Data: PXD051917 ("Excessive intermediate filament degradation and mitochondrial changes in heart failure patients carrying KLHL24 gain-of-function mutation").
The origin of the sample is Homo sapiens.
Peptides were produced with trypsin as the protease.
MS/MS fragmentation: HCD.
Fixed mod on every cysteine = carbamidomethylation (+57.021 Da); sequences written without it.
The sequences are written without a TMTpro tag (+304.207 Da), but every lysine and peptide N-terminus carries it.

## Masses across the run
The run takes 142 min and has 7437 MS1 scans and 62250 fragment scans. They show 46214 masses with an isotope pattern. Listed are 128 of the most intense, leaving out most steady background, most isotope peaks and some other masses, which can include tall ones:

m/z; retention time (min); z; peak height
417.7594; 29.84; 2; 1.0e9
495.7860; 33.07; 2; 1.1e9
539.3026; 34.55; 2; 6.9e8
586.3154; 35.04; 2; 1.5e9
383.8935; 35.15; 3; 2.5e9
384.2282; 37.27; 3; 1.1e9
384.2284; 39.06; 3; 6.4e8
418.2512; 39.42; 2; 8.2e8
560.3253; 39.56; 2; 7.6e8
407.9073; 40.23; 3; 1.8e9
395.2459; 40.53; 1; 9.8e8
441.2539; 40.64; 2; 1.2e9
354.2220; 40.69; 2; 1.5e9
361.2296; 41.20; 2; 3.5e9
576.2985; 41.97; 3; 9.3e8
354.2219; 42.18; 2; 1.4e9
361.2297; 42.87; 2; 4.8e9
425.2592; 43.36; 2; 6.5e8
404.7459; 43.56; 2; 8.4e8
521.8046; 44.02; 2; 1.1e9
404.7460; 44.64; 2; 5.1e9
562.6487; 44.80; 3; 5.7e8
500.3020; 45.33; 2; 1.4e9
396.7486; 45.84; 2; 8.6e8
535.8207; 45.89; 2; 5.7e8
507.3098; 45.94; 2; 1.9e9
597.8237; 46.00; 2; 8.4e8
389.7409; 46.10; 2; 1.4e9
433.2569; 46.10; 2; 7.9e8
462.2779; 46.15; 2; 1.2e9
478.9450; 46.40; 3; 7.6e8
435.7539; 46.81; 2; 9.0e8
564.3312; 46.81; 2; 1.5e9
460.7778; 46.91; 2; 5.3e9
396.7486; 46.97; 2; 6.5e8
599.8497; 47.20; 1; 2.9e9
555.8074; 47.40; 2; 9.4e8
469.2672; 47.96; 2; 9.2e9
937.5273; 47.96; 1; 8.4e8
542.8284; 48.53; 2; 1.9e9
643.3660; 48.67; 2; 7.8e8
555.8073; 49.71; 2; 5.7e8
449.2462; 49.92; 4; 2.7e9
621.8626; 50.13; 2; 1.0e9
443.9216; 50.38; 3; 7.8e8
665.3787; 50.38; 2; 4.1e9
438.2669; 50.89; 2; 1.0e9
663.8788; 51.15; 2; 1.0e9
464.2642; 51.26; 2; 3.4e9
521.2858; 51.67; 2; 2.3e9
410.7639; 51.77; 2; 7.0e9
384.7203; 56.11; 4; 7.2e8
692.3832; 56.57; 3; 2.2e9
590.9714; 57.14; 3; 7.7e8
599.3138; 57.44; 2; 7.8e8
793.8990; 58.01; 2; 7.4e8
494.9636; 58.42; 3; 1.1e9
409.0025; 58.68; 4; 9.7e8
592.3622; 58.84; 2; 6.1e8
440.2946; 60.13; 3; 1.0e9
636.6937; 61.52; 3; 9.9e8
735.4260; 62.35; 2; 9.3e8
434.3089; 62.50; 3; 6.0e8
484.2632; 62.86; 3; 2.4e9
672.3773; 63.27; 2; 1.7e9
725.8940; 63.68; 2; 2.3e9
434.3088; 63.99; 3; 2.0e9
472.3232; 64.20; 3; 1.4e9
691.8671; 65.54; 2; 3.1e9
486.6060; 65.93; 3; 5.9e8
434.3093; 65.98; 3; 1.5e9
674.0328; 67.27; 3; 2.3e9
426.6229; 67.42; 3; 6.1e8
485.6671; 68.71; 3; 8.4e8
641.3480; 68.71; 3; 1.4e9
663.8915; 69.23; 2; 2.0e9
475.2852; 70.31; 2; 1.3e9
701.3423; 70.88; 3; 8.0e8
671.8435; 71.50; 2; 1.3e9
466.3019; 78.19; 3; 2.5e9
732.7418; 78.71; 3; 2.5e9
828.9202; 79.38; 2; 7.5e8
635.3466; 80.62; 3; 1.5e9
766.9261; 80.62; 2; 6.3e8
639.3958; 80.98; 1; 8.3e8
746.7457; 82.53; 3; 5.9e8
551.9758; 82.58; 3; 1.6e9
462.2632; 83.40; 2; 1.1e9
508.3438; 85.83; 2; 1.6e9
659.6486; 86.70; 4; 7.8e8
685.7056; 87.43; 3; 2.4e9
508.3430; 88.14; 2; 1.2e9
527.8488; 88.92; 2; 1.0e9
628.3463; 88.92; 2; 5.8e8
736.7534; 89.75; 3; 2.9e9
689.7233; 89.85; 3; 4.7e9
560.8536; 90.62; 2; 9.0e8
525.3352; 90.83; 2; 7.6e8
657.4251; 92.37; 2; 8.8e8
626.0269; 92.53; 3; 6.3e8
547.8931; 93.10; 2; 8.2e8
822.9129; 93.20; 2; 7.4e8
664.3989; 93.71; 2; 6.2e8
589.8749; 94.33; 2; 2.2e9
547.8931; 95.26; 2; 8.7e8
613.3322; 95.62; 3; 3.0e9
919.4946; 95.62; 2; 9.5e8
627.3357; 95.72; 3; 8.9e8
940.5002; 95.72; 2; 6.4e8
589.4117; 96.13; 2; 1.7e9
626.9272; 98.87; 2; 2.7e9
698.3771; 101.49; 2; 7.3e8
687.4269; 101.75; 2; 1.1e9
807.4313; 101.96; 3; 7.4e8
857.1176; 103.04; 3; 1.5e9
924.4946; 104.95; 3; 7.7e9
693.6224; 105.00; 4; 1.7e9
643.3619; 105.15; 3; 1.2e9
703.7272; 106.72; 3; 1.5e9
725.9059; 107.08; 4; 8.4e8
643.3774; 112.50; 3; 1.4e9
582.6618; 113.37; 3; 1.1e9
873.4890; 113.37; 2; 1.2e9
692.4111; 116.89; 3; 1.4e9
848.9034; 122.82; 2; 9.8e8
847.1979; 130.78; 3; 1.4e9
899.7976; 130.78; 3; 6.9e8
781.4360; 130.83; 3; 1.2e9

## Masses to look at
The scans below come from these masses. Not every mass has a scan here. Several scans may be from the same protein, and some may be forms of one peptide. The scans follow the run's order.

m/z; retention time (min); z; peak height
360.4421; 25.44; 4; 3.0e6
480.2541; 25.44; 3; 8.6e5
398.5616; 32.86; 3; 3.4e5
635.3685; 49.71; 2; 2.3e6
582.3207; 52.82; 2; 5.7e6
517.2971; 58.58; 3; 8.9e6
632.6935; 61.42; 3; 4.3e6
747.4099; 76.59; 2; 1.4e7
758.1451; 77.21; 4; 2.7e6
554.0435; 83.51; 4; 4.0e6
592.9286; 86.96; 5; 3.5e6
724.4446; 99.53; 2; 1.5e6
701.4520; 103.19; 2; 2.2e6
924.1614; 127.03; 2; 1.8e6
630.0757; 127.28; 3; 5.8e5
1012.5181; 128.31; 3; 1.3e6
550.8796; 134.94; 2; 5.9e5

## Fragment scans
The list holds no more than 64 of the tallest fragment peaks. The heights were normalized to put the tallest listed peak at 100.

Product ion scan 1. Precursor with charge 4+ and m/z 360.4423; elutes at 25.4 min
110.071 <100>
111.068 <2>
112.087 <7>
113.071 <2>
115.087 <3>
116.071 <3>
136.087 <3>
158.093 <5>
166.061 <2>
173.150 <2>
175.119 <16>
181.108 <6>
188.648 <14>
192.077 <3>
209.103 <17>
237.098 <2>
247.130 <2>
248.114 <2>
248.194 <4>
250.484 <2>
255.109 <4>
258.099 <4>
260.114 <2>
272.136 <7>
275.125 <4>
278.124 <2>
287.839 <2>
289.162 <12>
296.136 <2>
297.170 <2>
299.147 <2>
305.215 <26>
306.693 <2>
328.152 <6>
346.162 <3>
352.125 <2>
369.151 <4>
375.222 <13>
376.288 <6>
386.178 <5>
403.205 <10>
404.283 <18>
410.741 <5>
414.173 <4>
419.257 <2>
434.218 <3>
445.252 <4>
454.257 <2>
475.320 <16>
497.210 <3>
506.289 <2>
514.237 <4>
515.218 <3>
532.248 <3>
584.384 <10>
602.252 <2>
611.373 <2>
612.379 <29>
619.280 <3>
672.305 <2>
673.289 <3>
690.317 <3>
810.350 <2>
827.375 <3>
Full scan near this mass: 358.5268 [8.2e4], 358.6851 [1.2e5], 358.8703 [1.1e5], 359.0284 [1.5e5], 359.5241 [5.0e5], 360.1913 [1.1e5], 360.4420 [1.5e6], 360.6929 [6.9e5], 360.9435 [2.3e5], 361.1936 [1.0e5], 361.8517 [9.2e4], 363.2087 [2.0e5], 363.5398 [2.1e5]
Marked peaks: y1 +R (175.119), y2 +N (289.162), y3 +N (403.205), y4 +E (532.248), y5 +S (619.280), y6 +A (690.317), y7 +H (827.375), b1 +V (404.283), b2 +A (475.320), b3 +H (612.379), b3++ (306.693), b4++ +H (375.222), b4+++ (250.484), b5++ +A (410.741), b6++ +S (454.257), y1-NH3 (158.093), y2-NH3 (272.136), y3-NH3 (386.178), y4-H2O (514.237), y4-NH3 (515.218), y5-NH3 (602.252), y6-H2O (672.305), y6-NH3 (673.289), y7-NH3 (810.350), b6-H2O++ (445.252), a1 (376.288), a3 (584.384), internal AH-CO (181.108), internal AH (209.103), internal HH-CO (247.130), internal HH (275.125), internal HAS-H2O (278.124), internal HAS (296.136), internal AHH (346.162), imm(H) (110.071), imm(R-NH3) (112.087), intact tag (305.215)
Peptide matches:
1) VAHHASENNR: 0.99

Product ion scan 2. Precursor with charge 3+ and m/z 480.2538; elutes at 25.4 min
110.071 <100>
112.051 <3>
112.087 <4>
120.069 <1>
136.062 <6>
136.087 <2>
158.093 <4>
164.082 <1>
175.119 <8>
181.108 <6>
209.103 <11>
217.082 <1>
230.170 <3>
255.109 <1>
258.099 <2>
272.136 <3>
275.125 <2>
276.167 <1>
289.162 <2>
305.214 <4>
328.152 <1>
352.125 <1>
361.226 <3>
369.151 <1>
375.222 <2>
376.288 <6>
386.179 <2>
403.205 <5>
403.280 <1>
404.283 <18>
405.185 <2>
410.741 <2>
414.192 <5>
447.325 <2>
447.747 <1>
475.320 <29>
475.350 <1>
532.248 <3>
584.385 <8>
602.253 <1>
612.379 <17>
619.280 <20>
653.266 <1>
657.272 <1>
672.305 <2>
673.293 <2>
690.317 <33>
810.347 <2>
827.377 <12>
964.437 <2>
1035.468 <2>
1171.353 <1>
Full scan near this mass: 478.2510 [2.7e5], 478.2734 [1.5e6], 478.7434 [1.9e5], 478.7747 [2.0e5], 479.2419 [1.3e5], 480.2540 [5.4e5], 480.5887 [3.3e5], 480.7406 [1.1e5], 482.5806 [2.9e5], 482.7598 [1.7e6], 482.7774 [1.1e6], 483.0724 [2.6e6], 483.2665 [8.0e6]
Same neutral mass as scan 1, at another charge and at about the same time. Recurring here: scan 1's b5++, y1, y2, y3, y4, y5, y6 and y7.
Marked peaks: y1 +R (175.119), y2 +N (289.162), y3 +N (403.205), y4 +E (532.248), y5 +S (619.280), y6 +A (690.317), y7 +H (827.377), y7++ (414.192), y8 +H (964.437), y9 +A (1035.468), b1 +V (404.283), b2 +A (475.320), b3 +H (612.379), b4++ +H (375.222), b5++ +A (410.741), y1-NH3 (158.093), y2-NH3 (272.136), y3-NH3 (386.179), y5-NH3 (602.253), y6-H2O (672.305), y6-NH3 (673.293), y7-NH3 (810.347), y7-H2O++ (405.185), a1 (376.288), a2 (447.325), a3 (584.385), internal AH-CO (181.108), internal AH (209.103), internal SE (217.082), internal HH (275.125), imm(H) (110.071), imm(R-NH3) (112.087), intact tag (305.214)
Peptide matches:
1) VAHHASENNR: 0.99

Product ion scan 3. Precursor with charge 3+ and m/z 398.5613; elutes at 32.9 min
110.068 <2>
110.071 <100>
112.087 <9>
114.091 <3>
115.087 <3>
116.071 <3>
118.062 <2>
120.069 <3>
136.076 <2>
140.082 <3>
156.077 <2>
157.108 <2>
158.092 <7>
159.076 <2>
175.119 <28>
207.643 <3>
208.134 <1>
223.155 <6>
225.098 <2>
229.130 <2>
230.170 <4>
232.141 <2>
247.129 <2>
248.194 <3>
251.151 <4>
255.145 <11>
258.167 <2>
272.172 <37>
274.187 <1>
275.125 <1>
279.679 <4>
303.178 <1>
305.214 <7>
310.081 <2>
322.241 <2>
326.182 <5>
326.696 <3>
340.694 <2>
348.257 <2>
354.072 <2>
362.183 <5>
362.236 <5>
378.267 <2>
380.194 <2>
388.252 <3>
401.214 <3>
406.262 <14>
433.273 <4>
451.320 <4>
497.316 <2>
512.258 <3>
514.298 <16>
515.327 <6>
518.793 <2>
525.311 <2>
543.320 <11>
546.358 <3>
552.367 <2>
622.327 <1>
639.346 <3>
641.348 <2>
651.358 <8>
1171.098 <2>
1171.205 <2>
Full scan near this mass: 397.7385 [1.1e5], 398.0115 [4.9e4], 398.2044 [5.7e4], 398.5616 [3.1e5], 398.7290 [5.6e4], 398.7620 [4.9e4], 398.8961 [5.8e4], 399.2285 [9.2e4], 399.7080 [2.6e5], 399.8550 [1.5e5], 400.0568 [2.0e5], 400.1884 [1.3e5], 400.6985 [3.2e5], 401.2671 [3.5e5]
Marked peaks: y1 +R (175.119), y2 +P (272.172), y3 +E (401.214), y4 +I (514.298), y5 +H (651.358), y5++ (326.182), b1 +T (406.262), b2 +H (543.320), b3++ +H (340.694), y1-H2O (157.108), y1-NH3 (158.092), y2-NH3 (255.145), b2-H2O (525.311), a1 (378.267), a2 (515.327), internal HI-CO (223.155), internal HH-CO (247.129), internal HI (251.151), internal HH (275.125), internal HIE-H2O (362.183), internal HIE (380.194), imm(H) (110.071), imm(R-NH3) (112.087), intact tag (305.214)
Peptide matches:
1) THHIEPR: 0.99

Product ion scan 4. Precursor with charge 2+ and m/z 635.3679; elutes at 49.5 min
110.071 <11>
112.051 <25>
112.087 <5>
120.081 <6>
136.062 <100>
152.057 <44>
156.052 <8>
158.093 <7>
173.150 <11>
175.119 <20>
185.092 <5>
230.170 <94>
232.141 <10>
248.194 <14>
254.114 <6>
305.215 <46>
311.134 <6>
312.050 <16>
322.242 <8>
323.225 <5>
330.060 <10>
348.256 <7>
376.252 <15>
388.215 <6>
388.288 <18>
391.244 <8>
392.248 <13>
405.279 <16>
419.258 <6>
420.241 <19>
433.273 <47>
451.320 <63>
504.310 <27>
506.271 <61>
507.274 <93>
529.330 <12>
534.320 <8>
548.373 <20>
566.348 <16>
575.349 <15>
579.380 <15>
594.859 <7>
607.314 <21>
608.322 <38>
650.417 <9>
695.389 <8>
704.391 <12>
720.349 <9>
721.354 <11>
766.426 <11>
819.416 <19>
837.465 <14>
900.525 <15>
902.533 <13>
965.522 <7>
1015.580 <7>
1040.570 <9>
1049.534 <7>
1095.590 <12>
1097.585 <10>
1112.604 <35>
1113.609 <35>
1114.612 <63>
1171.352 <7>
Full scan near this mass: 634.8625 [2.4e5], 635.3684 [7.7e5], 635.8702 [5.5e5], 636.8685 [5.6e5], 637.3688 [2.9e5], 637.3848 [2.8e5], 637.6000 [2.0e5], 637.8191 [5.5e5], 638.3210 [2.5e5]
Marked peaks: -
Peptide matches: unidentified

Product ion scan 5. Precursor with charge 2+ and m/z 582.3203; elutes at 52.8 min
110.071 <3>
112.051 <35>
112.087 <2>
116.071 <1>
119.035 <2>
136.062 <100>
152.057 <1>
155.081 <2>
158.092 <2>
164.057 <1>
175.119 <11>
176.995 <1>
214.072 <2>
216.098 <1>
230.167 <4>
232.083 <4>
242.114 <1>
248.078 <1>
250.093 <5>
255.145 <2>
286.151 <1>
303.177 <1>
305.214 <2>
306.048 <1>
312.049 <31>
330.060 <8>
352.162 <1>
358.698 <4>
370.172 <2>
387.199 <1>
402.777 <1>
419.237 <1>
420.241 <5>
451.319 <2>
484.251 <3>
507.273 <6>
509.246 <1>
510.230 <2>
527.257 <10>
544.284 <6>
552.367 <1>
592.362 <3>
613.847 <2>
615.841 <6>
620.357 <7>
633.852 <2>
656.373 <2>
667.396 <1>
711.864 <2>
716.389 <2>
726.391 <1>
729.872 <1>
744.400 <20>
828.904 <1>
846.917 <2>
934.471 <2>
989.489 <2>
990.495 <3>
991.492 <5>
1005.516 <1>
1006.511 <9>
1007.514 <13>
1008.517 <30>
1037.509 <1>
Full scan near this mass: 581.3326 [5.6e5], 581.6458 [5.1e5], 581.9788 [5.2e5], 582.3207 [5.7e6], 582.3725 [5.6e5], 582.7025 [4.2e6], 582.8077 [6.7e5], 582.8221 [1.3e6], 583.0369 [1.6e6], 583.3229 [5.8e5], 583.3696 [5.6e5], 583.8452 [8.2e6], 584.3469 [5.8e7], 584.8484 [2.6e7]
Marked peaks: y1 +R (175.119), y2 +Q (303.177), y5 +PGS (544.284), y7 +SL (744.400), b1 +D (420.241), b2 +S (507.273), b3 +L (620.357), y1-NH3 (158.092), y2-NH3 (286.151), y5-NH3 (527.257), y7-H2O (726.391), a3 (592.362), imm(R-NH3) (112.087), intact tag (305.214)
Peptide matches:
1) DSLPGSQR: 0.95

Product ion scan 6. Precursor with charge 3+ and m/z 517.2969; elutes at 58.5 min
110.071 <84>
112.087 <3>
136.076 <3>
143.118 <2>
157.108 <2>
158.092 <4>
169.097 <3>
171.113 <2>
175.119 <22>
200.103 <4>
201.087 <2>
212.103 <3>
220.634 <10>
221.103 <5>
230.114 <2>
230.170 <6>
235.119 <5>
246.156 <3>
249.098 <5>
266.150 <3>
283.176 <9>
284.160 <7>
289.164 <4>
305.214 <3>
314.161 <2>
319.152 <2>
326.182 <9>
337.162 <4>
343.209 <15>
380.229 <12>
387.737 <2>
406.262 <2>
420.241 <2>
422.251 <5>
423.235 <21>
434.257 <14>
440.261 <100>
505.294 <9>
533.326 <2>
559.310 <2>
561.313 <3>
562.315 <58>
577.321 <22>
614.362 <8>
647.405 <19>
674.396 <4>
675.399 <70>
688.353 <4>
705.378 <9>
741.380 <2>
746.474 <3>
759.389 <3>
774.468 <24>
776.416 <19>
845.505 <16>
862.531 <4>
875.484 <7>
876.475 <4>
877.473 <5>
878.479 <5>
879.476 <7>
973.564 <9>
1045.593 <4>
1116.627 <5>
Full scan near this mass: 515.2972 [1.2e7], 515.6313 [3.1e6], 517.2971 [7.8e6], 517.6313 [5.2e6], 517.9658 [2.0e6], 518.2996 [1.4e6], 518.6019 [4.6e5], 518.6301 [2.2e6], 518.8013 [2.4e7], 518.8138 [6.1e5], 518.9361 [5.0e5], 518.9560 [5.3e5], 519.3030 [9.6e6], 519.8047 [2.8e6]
Marked peaks: y1 +R (175.119), y2 +A (246.156), y3 +P (343.209), y4 +P (440.261), y4++ (220.634), y5 +H (577.321), y5++ (289.164), y6 +Q (705.378), y7 +A (776.416), y8 +V (875.484), y10 +GL (1045.593), y11 +A (1116.627), b1 +E (434.257), b2 +A (505.294), b3 +G (562.315), b4 +L (675.399), b5 +V (774.468), b6 +A (845.505), b7 +Q (973.564), y1-H2O (157.108), y1-NH3 (158.092), y3-NH3 (326.182), y4-H2O (422.251), y4-NH3 (423.235), y6-NH3 (688.353), y7-NH3 (759.389), a1 (406.262), a4 (647.405), a5 (746.474), internal GL-CO (143.118), internal PA (169.097), internal GL (171.113), internal AQ (200.103), internal HP (235.119), internal PPA (266.150), internal AQH (337.162), imm(H) (110.071), imm(R-NH3) (112.087), intact tag (305.214)
Peptide matches:
1) EAGLVAQHPPAR: 0.99

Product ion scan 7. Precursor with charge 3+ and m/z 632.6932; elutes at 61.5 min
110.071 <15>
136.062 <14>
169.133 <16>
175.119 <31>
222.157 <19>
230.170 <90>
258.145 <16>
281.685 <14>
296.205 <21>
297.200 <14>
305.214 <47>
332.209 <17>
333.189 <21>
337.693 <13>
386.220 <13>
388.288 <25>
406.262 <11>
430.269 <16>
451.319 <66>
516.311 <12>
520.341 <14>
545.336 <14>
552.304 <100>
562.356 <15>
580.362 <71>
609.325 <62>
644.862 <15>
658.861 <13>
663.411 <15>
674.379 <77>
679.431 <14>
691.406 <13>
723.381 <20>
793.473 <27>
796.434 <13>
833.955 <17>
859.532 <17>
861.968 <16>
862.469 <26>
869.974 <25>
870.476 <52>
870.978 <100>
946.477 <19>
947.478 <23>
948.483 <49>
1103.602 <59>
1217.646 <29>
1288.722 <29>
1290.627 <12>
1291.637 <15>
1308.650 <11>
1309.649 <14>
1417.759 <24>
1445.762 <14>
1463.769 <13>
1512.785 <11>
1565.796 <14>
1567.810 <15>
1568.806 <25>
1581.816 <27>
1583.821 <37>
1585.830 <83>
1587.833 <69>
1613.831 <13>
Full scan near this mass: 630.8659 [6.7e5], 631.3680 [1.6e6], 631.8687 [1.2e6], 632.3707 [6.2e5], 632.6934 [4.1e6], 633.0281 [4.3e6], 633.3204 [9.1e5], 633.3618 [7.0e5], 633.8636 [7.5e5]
Marked peaks: y1 +K (451.319), y2 +E (580.362), y3 +V (679.431), y4 +N (793.473), b1 +T (406.262), b2++ +R (281.685), b3 +E (691.406), b7 (1103.602), b7++ (552.304), b8 +N (1217.646), b8++ (609.325), b9++ +V (658.861), b10 +E (1445.762), b10++ (723.381), y2-H2O (562.356), b2-NH3 (545.336), b3-NH3 (674.379), b3-NH3++ (337.693), b4-NH3++ (386.220), a3 (663.411), a10 (1417.759), intact tag (305.214)
Peptide matches:
1) TREPVTDNVEK: 0.99

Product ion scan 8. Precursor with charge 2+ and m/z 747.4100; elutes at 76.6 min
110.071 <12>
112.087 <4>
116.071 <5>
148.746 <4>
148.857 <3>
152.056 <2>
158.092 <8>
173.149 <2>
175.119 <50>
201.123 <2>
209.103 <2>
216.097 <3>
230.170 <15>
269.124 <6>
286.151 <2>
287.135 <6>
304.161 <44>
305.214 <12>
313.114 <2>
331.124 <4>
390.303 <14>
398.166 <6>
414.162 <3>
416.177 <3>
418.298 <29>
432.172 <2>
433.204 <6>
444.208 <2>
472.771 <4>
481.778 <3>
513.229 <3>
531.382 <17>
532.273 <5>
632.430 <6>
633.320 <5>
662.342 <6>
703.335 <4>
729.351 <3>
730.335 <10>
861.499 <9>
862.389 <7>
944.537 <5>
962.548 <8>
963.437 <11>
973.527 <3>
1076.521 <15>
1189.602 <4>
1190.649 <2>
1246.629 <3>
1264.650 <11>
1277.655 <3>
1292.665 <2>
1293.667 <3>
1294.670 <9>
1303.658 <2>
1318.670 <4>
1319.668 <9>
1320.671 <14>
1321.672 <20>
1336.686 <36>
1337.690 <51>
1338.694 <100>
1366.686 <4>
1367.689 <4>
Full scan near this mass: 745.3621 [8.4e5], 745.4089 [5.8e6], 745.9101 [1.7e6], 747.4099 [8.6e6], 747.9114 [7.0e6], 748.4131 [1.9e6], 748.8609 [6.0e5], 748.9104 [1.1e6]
Marked peaks: y1 +R (175.119), y2 +E (304.161), y3 +E (433.204), y4 +V (532.273), y5 +T (633.320), y7 +DN (862.389), y8 +T (963.437), y9 +I (1076.521), b1 +L (418.298), b2 +I (531.382), b3 +T (632.430), b5 +DN (861.499), b6 +T (962.548), b8 +VE (1190.649), y1-NH3 (158.092), y2-H2O (286.151), y2-NH3 (287.135), y3-NH3 (416.177), y6-H2O (729.351), y6-NH3 (730.335), b6-H2O (944.537), a1 (390.303), internal TV (201.123), internal NT (216.097), internal TDN-H2O (313.114), internal TDN (331.124), internal TDNT (432.172), internal ITDN (444.208), imm(R-NH3) (112.087), intact tag (305.214)
Peptide matches:
1) LITDNTVEER: 0.99

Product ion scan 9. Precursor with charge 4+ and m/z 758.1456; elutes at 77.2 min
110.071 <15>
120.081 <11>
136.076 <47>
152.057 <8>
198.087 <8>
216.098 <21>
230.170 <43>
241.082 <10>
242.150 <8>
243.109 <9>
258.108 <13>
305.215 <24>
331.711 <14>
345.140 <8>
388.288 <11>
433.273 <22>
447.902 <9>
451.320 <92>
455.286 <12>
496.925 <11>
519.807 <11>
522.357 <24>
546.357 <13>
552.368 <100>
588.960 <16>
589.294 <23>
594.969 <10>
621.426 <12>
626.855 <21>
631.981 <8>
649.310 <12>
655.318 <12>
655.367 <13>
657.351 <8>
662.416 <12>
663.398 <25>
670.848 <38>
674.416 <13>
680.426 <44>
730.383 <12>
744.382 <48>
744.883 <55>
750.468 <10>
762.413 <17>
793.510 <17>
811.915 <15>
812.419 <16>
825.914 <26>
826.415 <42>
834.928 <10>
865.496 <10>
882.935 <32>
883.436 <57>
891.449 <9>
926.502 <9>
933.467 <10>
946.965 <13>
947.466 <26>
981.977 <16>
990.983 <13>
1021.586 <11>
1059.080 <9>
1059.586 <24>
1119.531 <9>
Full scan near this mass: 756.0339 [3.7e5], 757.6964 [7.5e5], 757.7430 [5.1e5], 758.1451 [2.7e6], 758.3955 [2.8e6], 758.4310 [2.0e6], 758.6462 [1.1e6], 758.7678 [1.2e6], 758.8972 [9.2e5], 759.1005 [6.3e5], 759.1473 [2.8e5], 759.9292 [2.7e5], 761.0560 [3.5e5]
Marked peaks: y1 +K (451.320), y2 +T (552.368), y3 +Q (680.426), y4 +L (793.510), b1 +Q (433.273), b2 +L (546.357), b3 +Q (674.416), b5 +HD (926.502), b8++ +REE (670.848), b9++ +F (744.382), b10++ +Y (825.914), b11++ +N (882.935), b11+++ (588.960), b12++ +Q (946.965), y3-H2O (662.416), y3-NH3 (663.398), y3-H2O++ (331.711), internal QS-H2O (198.087), internal QS (216.098), internal LQ (242.150), internal NQ (243.109), internal QE (258.108), internal SQE (345.140), imm(H) (110.071), imm(F) (120.081), imm(Y) (136.076), intact tag (305.215), b11+++ iso1 (589.294), b9++ iso1 (744.883), b10++ iso1 (826.415), b11++ iso1 (883.436), b12++ iso1 (947.466)
Peptide matches:
1) QLQHDREEFYNQSQELQTK: 0.99
Likely co-fragmented peptide: KGDEVDGVDEVAK, charge 3, m/z 758.43; its peaks: y2 (522.357), y3 (621.426), y4 (750.468), y5 (865.496), y7 (1021.586)

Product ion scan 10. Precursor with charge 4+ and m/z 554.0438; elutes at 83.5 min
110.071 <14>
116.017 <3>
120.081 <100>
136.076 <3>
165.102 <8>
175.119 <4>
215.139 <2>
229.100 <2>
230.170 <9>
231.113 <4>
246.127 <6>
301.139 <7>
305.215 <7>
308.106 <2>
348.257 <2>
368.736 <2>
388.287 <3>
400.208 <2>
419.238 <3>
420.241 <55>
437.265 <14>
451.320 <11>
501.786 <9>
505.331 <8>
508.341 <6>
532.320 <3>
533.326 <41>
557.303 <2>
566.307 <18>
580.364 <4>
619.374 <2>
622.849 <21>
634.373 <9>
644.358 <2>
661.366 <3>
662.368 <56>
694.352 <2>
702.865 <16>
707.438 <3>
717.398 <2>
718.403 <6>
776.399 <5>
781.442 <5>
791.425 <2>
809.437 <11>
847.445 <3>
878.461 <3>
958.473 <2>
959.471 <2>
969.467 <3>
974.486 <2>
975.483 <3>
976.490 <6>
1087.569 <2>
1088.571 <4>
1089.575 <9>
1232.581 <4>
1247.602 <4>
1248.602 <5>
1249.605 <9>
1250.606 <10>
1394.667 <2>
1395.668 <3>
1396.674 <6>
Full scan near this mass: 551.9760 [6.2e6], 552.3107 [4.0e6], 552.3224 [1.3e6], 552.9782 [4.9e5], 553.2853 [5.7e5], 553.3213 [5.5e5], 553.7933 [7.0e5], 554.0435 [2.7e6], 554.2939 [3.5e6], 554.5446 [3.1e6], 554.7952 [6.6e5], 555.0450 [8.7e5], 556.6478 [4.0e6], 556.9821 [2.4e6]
Marked peaks: y1 +K (451.320), y2 +E (580.364), y3++ +R (368.736), y4++ +H (437.265), y5++ +E (501.786), y6++ +E (566.307), y7++ +L (622.849), y8++ +C (702.865), y9++ +F (776.399), b1 +D (420.241), b2 +L (533.326), b3 +E (662.368), b4 +F (809.437), b5 +C (969.467), y6-H2O++ (557.303), y8-NH3++ (694.352), b3-H2O (644.358), b4-H2O (791.425), a2 (505.331), a3 (634.373), a4 (781.442), internal FC (308.106), imm(H) (110.071), imm(F) (120.081), intact tag (305.215)
Peptide matches:
1) DLEFCLEEHREK: 0.99

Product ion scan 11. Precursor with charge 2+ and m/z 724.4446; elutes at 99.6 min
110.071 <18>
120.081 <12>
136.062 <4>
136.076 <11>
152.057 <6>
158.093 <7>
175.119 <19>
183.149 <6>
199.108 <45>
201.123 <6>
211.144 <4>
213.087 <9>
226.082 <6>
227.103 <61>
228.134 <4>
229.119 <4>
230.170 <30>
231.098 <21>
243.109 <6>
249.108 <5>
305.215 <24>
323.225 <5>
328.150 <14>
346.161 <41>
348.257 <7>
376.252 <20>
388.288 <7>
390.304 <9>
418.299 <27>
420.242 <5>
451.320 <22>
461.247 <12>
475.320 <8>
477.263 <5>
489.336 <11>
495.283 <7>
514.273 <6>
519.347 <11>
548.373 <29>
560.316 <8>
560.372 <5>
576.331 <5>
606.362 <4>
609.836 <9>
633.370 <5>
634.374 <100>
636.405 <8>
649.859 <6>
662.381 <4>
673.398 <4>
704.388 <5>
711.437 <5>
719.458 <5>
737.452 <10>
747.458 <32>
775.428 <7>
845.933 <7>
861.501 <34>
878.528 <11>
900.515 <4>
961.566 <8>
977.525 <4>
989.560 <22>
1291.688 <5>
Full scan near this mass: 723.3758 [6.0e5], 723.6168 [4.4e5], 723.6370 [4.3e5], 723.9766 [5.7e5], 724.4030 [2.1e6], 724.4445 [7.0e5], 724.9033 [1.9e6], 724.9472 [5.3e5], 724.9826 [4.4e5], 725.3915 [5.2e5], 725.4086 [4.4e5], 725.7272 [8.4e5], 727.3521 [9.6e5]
Marked peaks: y1 +K (451.320), y2 +P (548.373), y3 +Y (711.437), b1 +A (376.252), b2 +L (489.336), b3 +F (636.405), b4 +T (737.452), b5 +Y (900.515), a1 (348.257), imm(F) (120.081), imm(Y) (136.076), intact tag (305.215)
Peptide matches:
1) ALFTYPK: 0.99
Likely co-fragmented peptide: LTDINQLPET, charge 2, m/z 724.40; its peaks: y2 (249.108), y3 (346.161), b2 (519.347), b3 (634.374), b4 (747.458), b5 (861.501), b6 (989.560)

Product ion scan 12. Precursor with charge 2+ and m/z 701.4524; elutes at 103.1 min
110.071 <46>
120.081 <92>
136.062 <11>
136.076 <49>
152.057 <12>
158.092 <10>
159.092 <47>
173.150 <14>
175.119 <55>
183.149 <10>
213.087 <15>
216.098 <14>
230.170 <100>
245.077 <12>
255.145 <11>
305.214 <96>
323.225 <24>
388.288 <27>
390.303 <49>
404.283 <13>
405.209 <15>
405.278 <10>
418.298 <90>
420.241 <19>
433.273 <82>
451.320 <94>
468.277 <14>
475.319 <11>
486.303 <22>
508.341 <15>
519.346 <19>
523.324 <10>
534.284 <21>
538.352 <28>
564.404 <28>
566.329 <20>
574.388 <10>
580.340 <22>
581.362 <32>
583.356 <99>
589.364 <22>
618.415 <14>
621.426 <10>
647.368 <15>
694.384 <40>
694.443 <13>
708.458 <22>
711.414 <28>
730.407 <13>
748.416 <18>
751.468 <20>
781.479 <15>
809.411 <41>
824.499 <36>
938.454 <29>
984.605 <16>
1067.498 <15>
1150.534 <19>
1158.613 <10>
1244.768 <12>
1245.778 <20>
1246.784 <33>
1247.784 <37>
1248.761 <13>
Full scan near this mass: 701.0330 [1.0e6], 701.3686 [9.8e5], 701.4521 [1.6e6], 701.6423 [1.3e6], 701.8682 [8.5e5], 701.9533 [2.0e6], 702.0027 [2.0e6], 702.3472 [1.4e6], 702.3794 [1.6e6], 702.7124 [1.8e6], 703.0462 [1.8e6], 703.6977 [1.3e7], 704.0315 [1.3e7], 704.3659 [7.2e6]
Marked peaks: y1 +K (451.320), y2 +S (538.352), y4 +GL (708.458), y6 +YL (984.605), b1 +I (418.298), b2 +Y (581.362), b3 +L (694.443), b4 +G (751.468), a1 (390.303), imm(Y) (136.076), intact tag (305.214)
Peptide matches:
1) IYLGLSK: 0.95
Likely co-fragmented peptide: QFNDEETLLQPPLTR, charge 3, m/z 702.38; its peaks: y1 (175.119), y4 (486.303), b2 (580.340), y5 (583.356), b3 (694.384), y6 (711.414), b4 (809.411), y7 (824.499), b5 (938.454), b6 (1067.498)

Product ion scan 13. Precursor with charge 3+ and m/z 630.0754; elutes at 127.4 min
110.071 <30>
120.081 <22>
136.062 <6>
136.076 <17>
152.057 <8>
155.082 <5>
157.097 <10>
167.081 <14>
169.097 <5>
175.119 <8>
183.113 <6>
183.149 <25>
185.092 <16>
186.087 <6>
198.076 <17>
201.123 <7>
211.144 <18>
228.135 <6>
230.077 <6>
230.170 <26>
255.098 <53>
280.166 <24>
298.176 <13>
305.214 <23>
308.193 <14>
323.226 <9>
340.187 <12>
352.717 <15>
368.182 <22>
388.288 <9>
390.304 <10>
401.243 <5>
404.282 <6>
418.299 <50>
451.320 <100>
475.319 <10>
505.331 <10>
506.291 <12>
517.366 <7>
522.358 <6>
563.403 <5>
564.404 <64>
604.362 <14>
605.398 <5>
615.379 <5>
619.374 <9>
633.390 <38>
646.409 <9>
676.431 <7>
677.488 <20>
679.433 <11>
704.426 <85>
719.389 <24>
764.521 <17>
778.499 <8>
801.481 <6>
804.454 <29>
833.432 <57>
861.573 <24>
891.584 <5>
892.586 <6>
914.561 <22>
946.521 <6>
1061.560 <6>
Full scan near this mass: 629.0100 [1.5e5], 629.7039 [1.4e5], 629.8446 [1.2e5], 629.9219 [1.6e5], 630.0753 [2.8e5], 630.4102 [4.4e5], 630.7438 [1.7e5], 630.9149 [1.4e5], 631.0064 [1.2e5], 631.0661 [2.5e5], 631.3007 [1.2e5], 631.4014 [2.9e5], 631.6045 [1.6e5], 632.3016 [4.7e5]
Marked peaks: y1 +K (451.320), y2 +L (564.404), y3 +L (677.488), y4 +S (764.521), y5 +P (861.573), b1 +L (418.299), b2 +S (505.331), b3 +Q (633.390), b4 +A (704.426), b5 +P (801.481), b6 +L (914.561), b3-H2O (615.379), a1 (390.304), a3 (605.398), a4 (676.431), internal LPS-H2O (280.166), internal LPS (298.176), intact tag (305.214)
Peptide matches:
1) LSQAPLLPSLLK: 0.99

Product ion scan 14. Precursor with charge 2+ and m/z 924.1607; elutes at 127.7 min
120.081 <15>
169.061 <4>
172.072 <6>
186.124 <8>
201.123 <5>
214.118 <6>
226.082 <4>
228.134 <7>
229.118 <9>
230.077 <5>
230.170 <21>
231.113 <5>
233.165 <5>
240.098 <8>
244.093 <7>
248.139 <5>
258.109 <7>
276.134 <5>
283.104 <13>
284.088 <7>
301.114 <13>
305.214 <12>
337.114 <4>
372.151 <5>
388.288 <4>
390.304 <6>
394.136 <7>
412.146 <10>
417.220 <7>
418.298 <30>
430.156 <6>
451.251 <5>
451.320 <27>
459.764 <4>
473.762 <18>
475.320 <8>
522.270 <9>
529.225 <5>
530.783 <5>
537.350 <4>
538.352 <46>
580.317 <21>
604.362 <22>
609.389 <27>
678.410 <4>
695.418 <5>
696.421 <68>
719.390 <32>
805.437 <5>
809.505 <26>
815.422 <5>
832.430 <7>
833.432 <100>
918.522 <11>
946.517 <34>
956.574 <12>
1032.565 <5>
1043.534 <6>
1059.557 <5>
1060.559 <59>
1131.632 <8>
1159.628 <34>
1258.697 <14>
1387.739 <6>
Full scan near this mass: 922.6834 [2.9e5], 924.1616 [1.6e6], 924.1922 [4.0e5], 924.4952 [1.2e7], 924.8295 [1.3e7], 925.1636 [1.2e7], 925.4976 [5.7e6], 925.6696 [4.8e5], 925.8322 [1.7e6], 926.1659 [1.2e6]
Marked peaks: -
Peptide matches: no reliable match
Several fragments fit a peptide of similar m/z: LGEDNINVVEGNEQFISASK, charge 3, m/z 924.50; its peaks: y1 (451.320), b2 (475.320), y2 (538.352), b3 (604.362), y3 (609.389), y4 (696.421), b4 (719.390), y5 (809.505), b5 (833.432), b6 (946.517), y6 (956.574), b7 (1060.559), b8 (1159.628), b9 (1258.697), b10 (1387.739)

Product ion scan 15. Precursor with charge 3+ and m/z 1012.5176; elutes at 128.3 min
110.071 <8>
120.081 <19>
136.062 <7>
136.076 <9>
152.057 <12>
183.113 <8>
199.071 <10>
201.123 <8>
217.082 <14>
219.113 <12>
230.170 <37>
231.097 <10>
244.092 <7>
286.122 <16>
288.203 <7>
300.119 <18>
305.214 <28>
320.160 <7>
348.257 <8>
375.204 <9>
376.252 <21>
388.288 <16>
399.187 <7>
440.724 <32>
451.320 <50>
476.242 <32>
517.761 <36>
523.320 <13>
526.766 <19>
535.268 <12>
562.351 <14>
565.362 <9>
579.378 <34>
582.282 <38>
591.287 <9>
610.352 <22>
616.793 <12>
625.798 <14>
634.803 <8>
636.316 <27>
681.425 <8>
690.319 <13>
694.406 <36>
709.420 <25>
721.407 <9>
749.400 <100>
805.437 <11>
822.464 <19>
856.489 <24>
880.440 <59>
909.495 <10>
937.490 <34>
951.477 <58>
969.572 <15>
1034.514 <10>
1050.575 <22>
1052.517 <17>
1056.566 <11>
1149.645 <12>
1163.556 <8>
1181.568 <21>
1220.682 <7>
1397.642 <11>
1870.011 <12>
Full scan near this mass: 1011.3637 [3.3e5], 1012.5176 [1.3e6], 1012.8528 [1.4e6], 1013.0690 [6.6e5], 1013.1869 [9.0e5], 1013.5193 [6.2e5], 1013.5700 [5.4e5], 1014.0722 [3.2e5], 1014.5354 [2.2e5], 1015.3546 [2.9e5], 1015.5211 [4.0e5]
Marked peaks: y1 +K (451.320), y2 +Q (579.378), y3 +D (694.406), y4 +Q (822.464), y5 +D (937.490), y6 +L (1050.575), y7 +V (1149.645), y8 +A (1220.682), b2 +DD (535.268), b3 +T (636.316), b4 +I (749.400), b5 +M (880.440), b6 +A (951.477), b7 +T (1052.517), b8 +E (1181.568), b10 +SE (1397.642), y2-NH3 (562.351), y4-NH3 (805.437), b7-H2O (1034.514), b8-H2O (1163.556), a4 (721.407), internal VT-H2O (183.113), internal DT-H2O (199.071), internal VT (201.123), internal DT (217.082), internal AF (219.113), internal TE (231.097), internal DQ (244.092), internal TAF (320.160), imm(F) (120.081), intact tag (305.214)
Peptide matches:
1) DDTIMATESEVTAFAVLDQDQK: 0.99
Likely co-fragmented peptide: AFSVFLFNTENK, charge 2, m/z 1013.07; its peaks: b2 (523.320), y2 (565.362), b3 (610.352), b4 (709.420), b5 (856.489), y5 (909.495), b6 (969.572), y6 (1056.566)

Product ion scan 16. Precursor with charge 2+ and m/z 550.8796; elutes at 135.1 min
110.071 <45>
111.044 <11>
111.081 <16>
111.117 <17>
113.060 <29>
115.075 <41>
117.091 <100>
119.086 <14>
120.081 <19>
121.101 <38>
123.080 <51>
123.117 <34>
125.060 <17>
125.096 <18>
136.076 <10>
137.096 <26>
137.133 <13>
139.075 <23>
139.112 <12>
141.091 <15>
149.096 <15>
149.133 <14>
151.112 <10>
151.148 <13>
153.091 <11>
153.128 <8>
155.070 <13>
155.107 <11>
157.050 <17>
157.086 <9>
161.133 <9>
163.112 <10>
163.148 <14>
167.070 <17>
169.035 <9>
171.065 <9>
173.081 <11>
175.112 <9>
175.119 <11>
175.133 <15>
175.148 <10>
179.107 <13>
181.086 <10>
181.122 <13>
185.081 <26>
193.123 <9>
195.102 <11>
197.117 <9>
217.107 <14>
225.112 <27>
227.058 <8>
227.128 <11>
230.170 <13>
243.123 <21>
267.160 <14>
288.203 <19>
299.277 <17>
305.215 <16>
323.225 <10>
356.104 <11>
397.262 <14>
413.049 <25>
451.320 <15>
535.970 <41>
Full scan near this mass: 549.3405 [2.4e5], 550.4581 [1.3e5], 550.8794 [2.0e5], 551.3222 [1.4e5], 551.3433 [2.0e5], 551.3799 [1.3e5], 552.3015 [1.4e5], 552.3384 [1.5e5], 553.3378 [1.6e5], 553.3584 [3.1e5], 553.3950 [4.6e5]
Marked peaks: -
Peptide matches: no peptide assigned

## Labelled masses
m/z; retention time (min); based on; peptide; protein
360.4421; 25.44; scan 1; VAHHASENNR; ADK
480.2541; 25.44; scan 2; VAHHASENNR; ADK
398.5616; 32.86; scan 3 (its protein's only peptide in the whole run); THHIEPR; EHHADH (rests on one peptide)
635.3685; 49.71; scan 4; unknown; -
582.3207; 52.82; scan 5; DSLPGSQR; TSC1
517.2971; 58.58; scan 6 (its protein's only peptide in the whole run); EAGLVAQHPPAR; CHLSN (rests on one peptide)
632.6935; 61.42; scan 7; TREPVTDNVEK; MORC2
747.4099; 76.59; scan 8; LITDNTVEER; SMARCA1
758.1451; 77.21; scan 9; QLQHDREEFYNQSQELQTK; TSC1
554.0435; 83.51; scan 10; DLEFCLEEHREK; PPFIBP1
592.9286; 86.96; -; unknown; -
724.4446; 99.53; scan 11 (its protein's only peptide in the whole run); ALFTYPK; ANAPC16 (rests on one peptide)
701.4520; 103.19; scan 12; IYLGLSK; SMARCA1
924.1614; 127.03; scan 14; unknown; -
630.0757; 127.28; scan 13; LSQAPLLPSLLK; TSC1
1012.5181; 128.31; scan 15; DDTIMATESEVTAFAVLDQDQK; ADK
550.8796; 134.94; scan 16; unknown; -

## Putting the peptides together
- Scans 1, 2 and 15: 2 peptides of Adenosine kinase (ADK, P55263). These scans cover residues 199-208 and 286-307 of its 362 residues.
- Scans 5, 9 and 13: 3 peptides of Hamartin (TSC1, Q92574). These scans cover residues 107-118, 510-517 and 781-799 of its 1164 residues.
- Scans 8 and 12: 2 peptides of SWI/SNF-related matrix-associated actin-dependent regulator of chromatin subfamily A member 1 (SMARCA1, P28370). These scans cover residues 415-421 and 610-619 of its 1042 residues.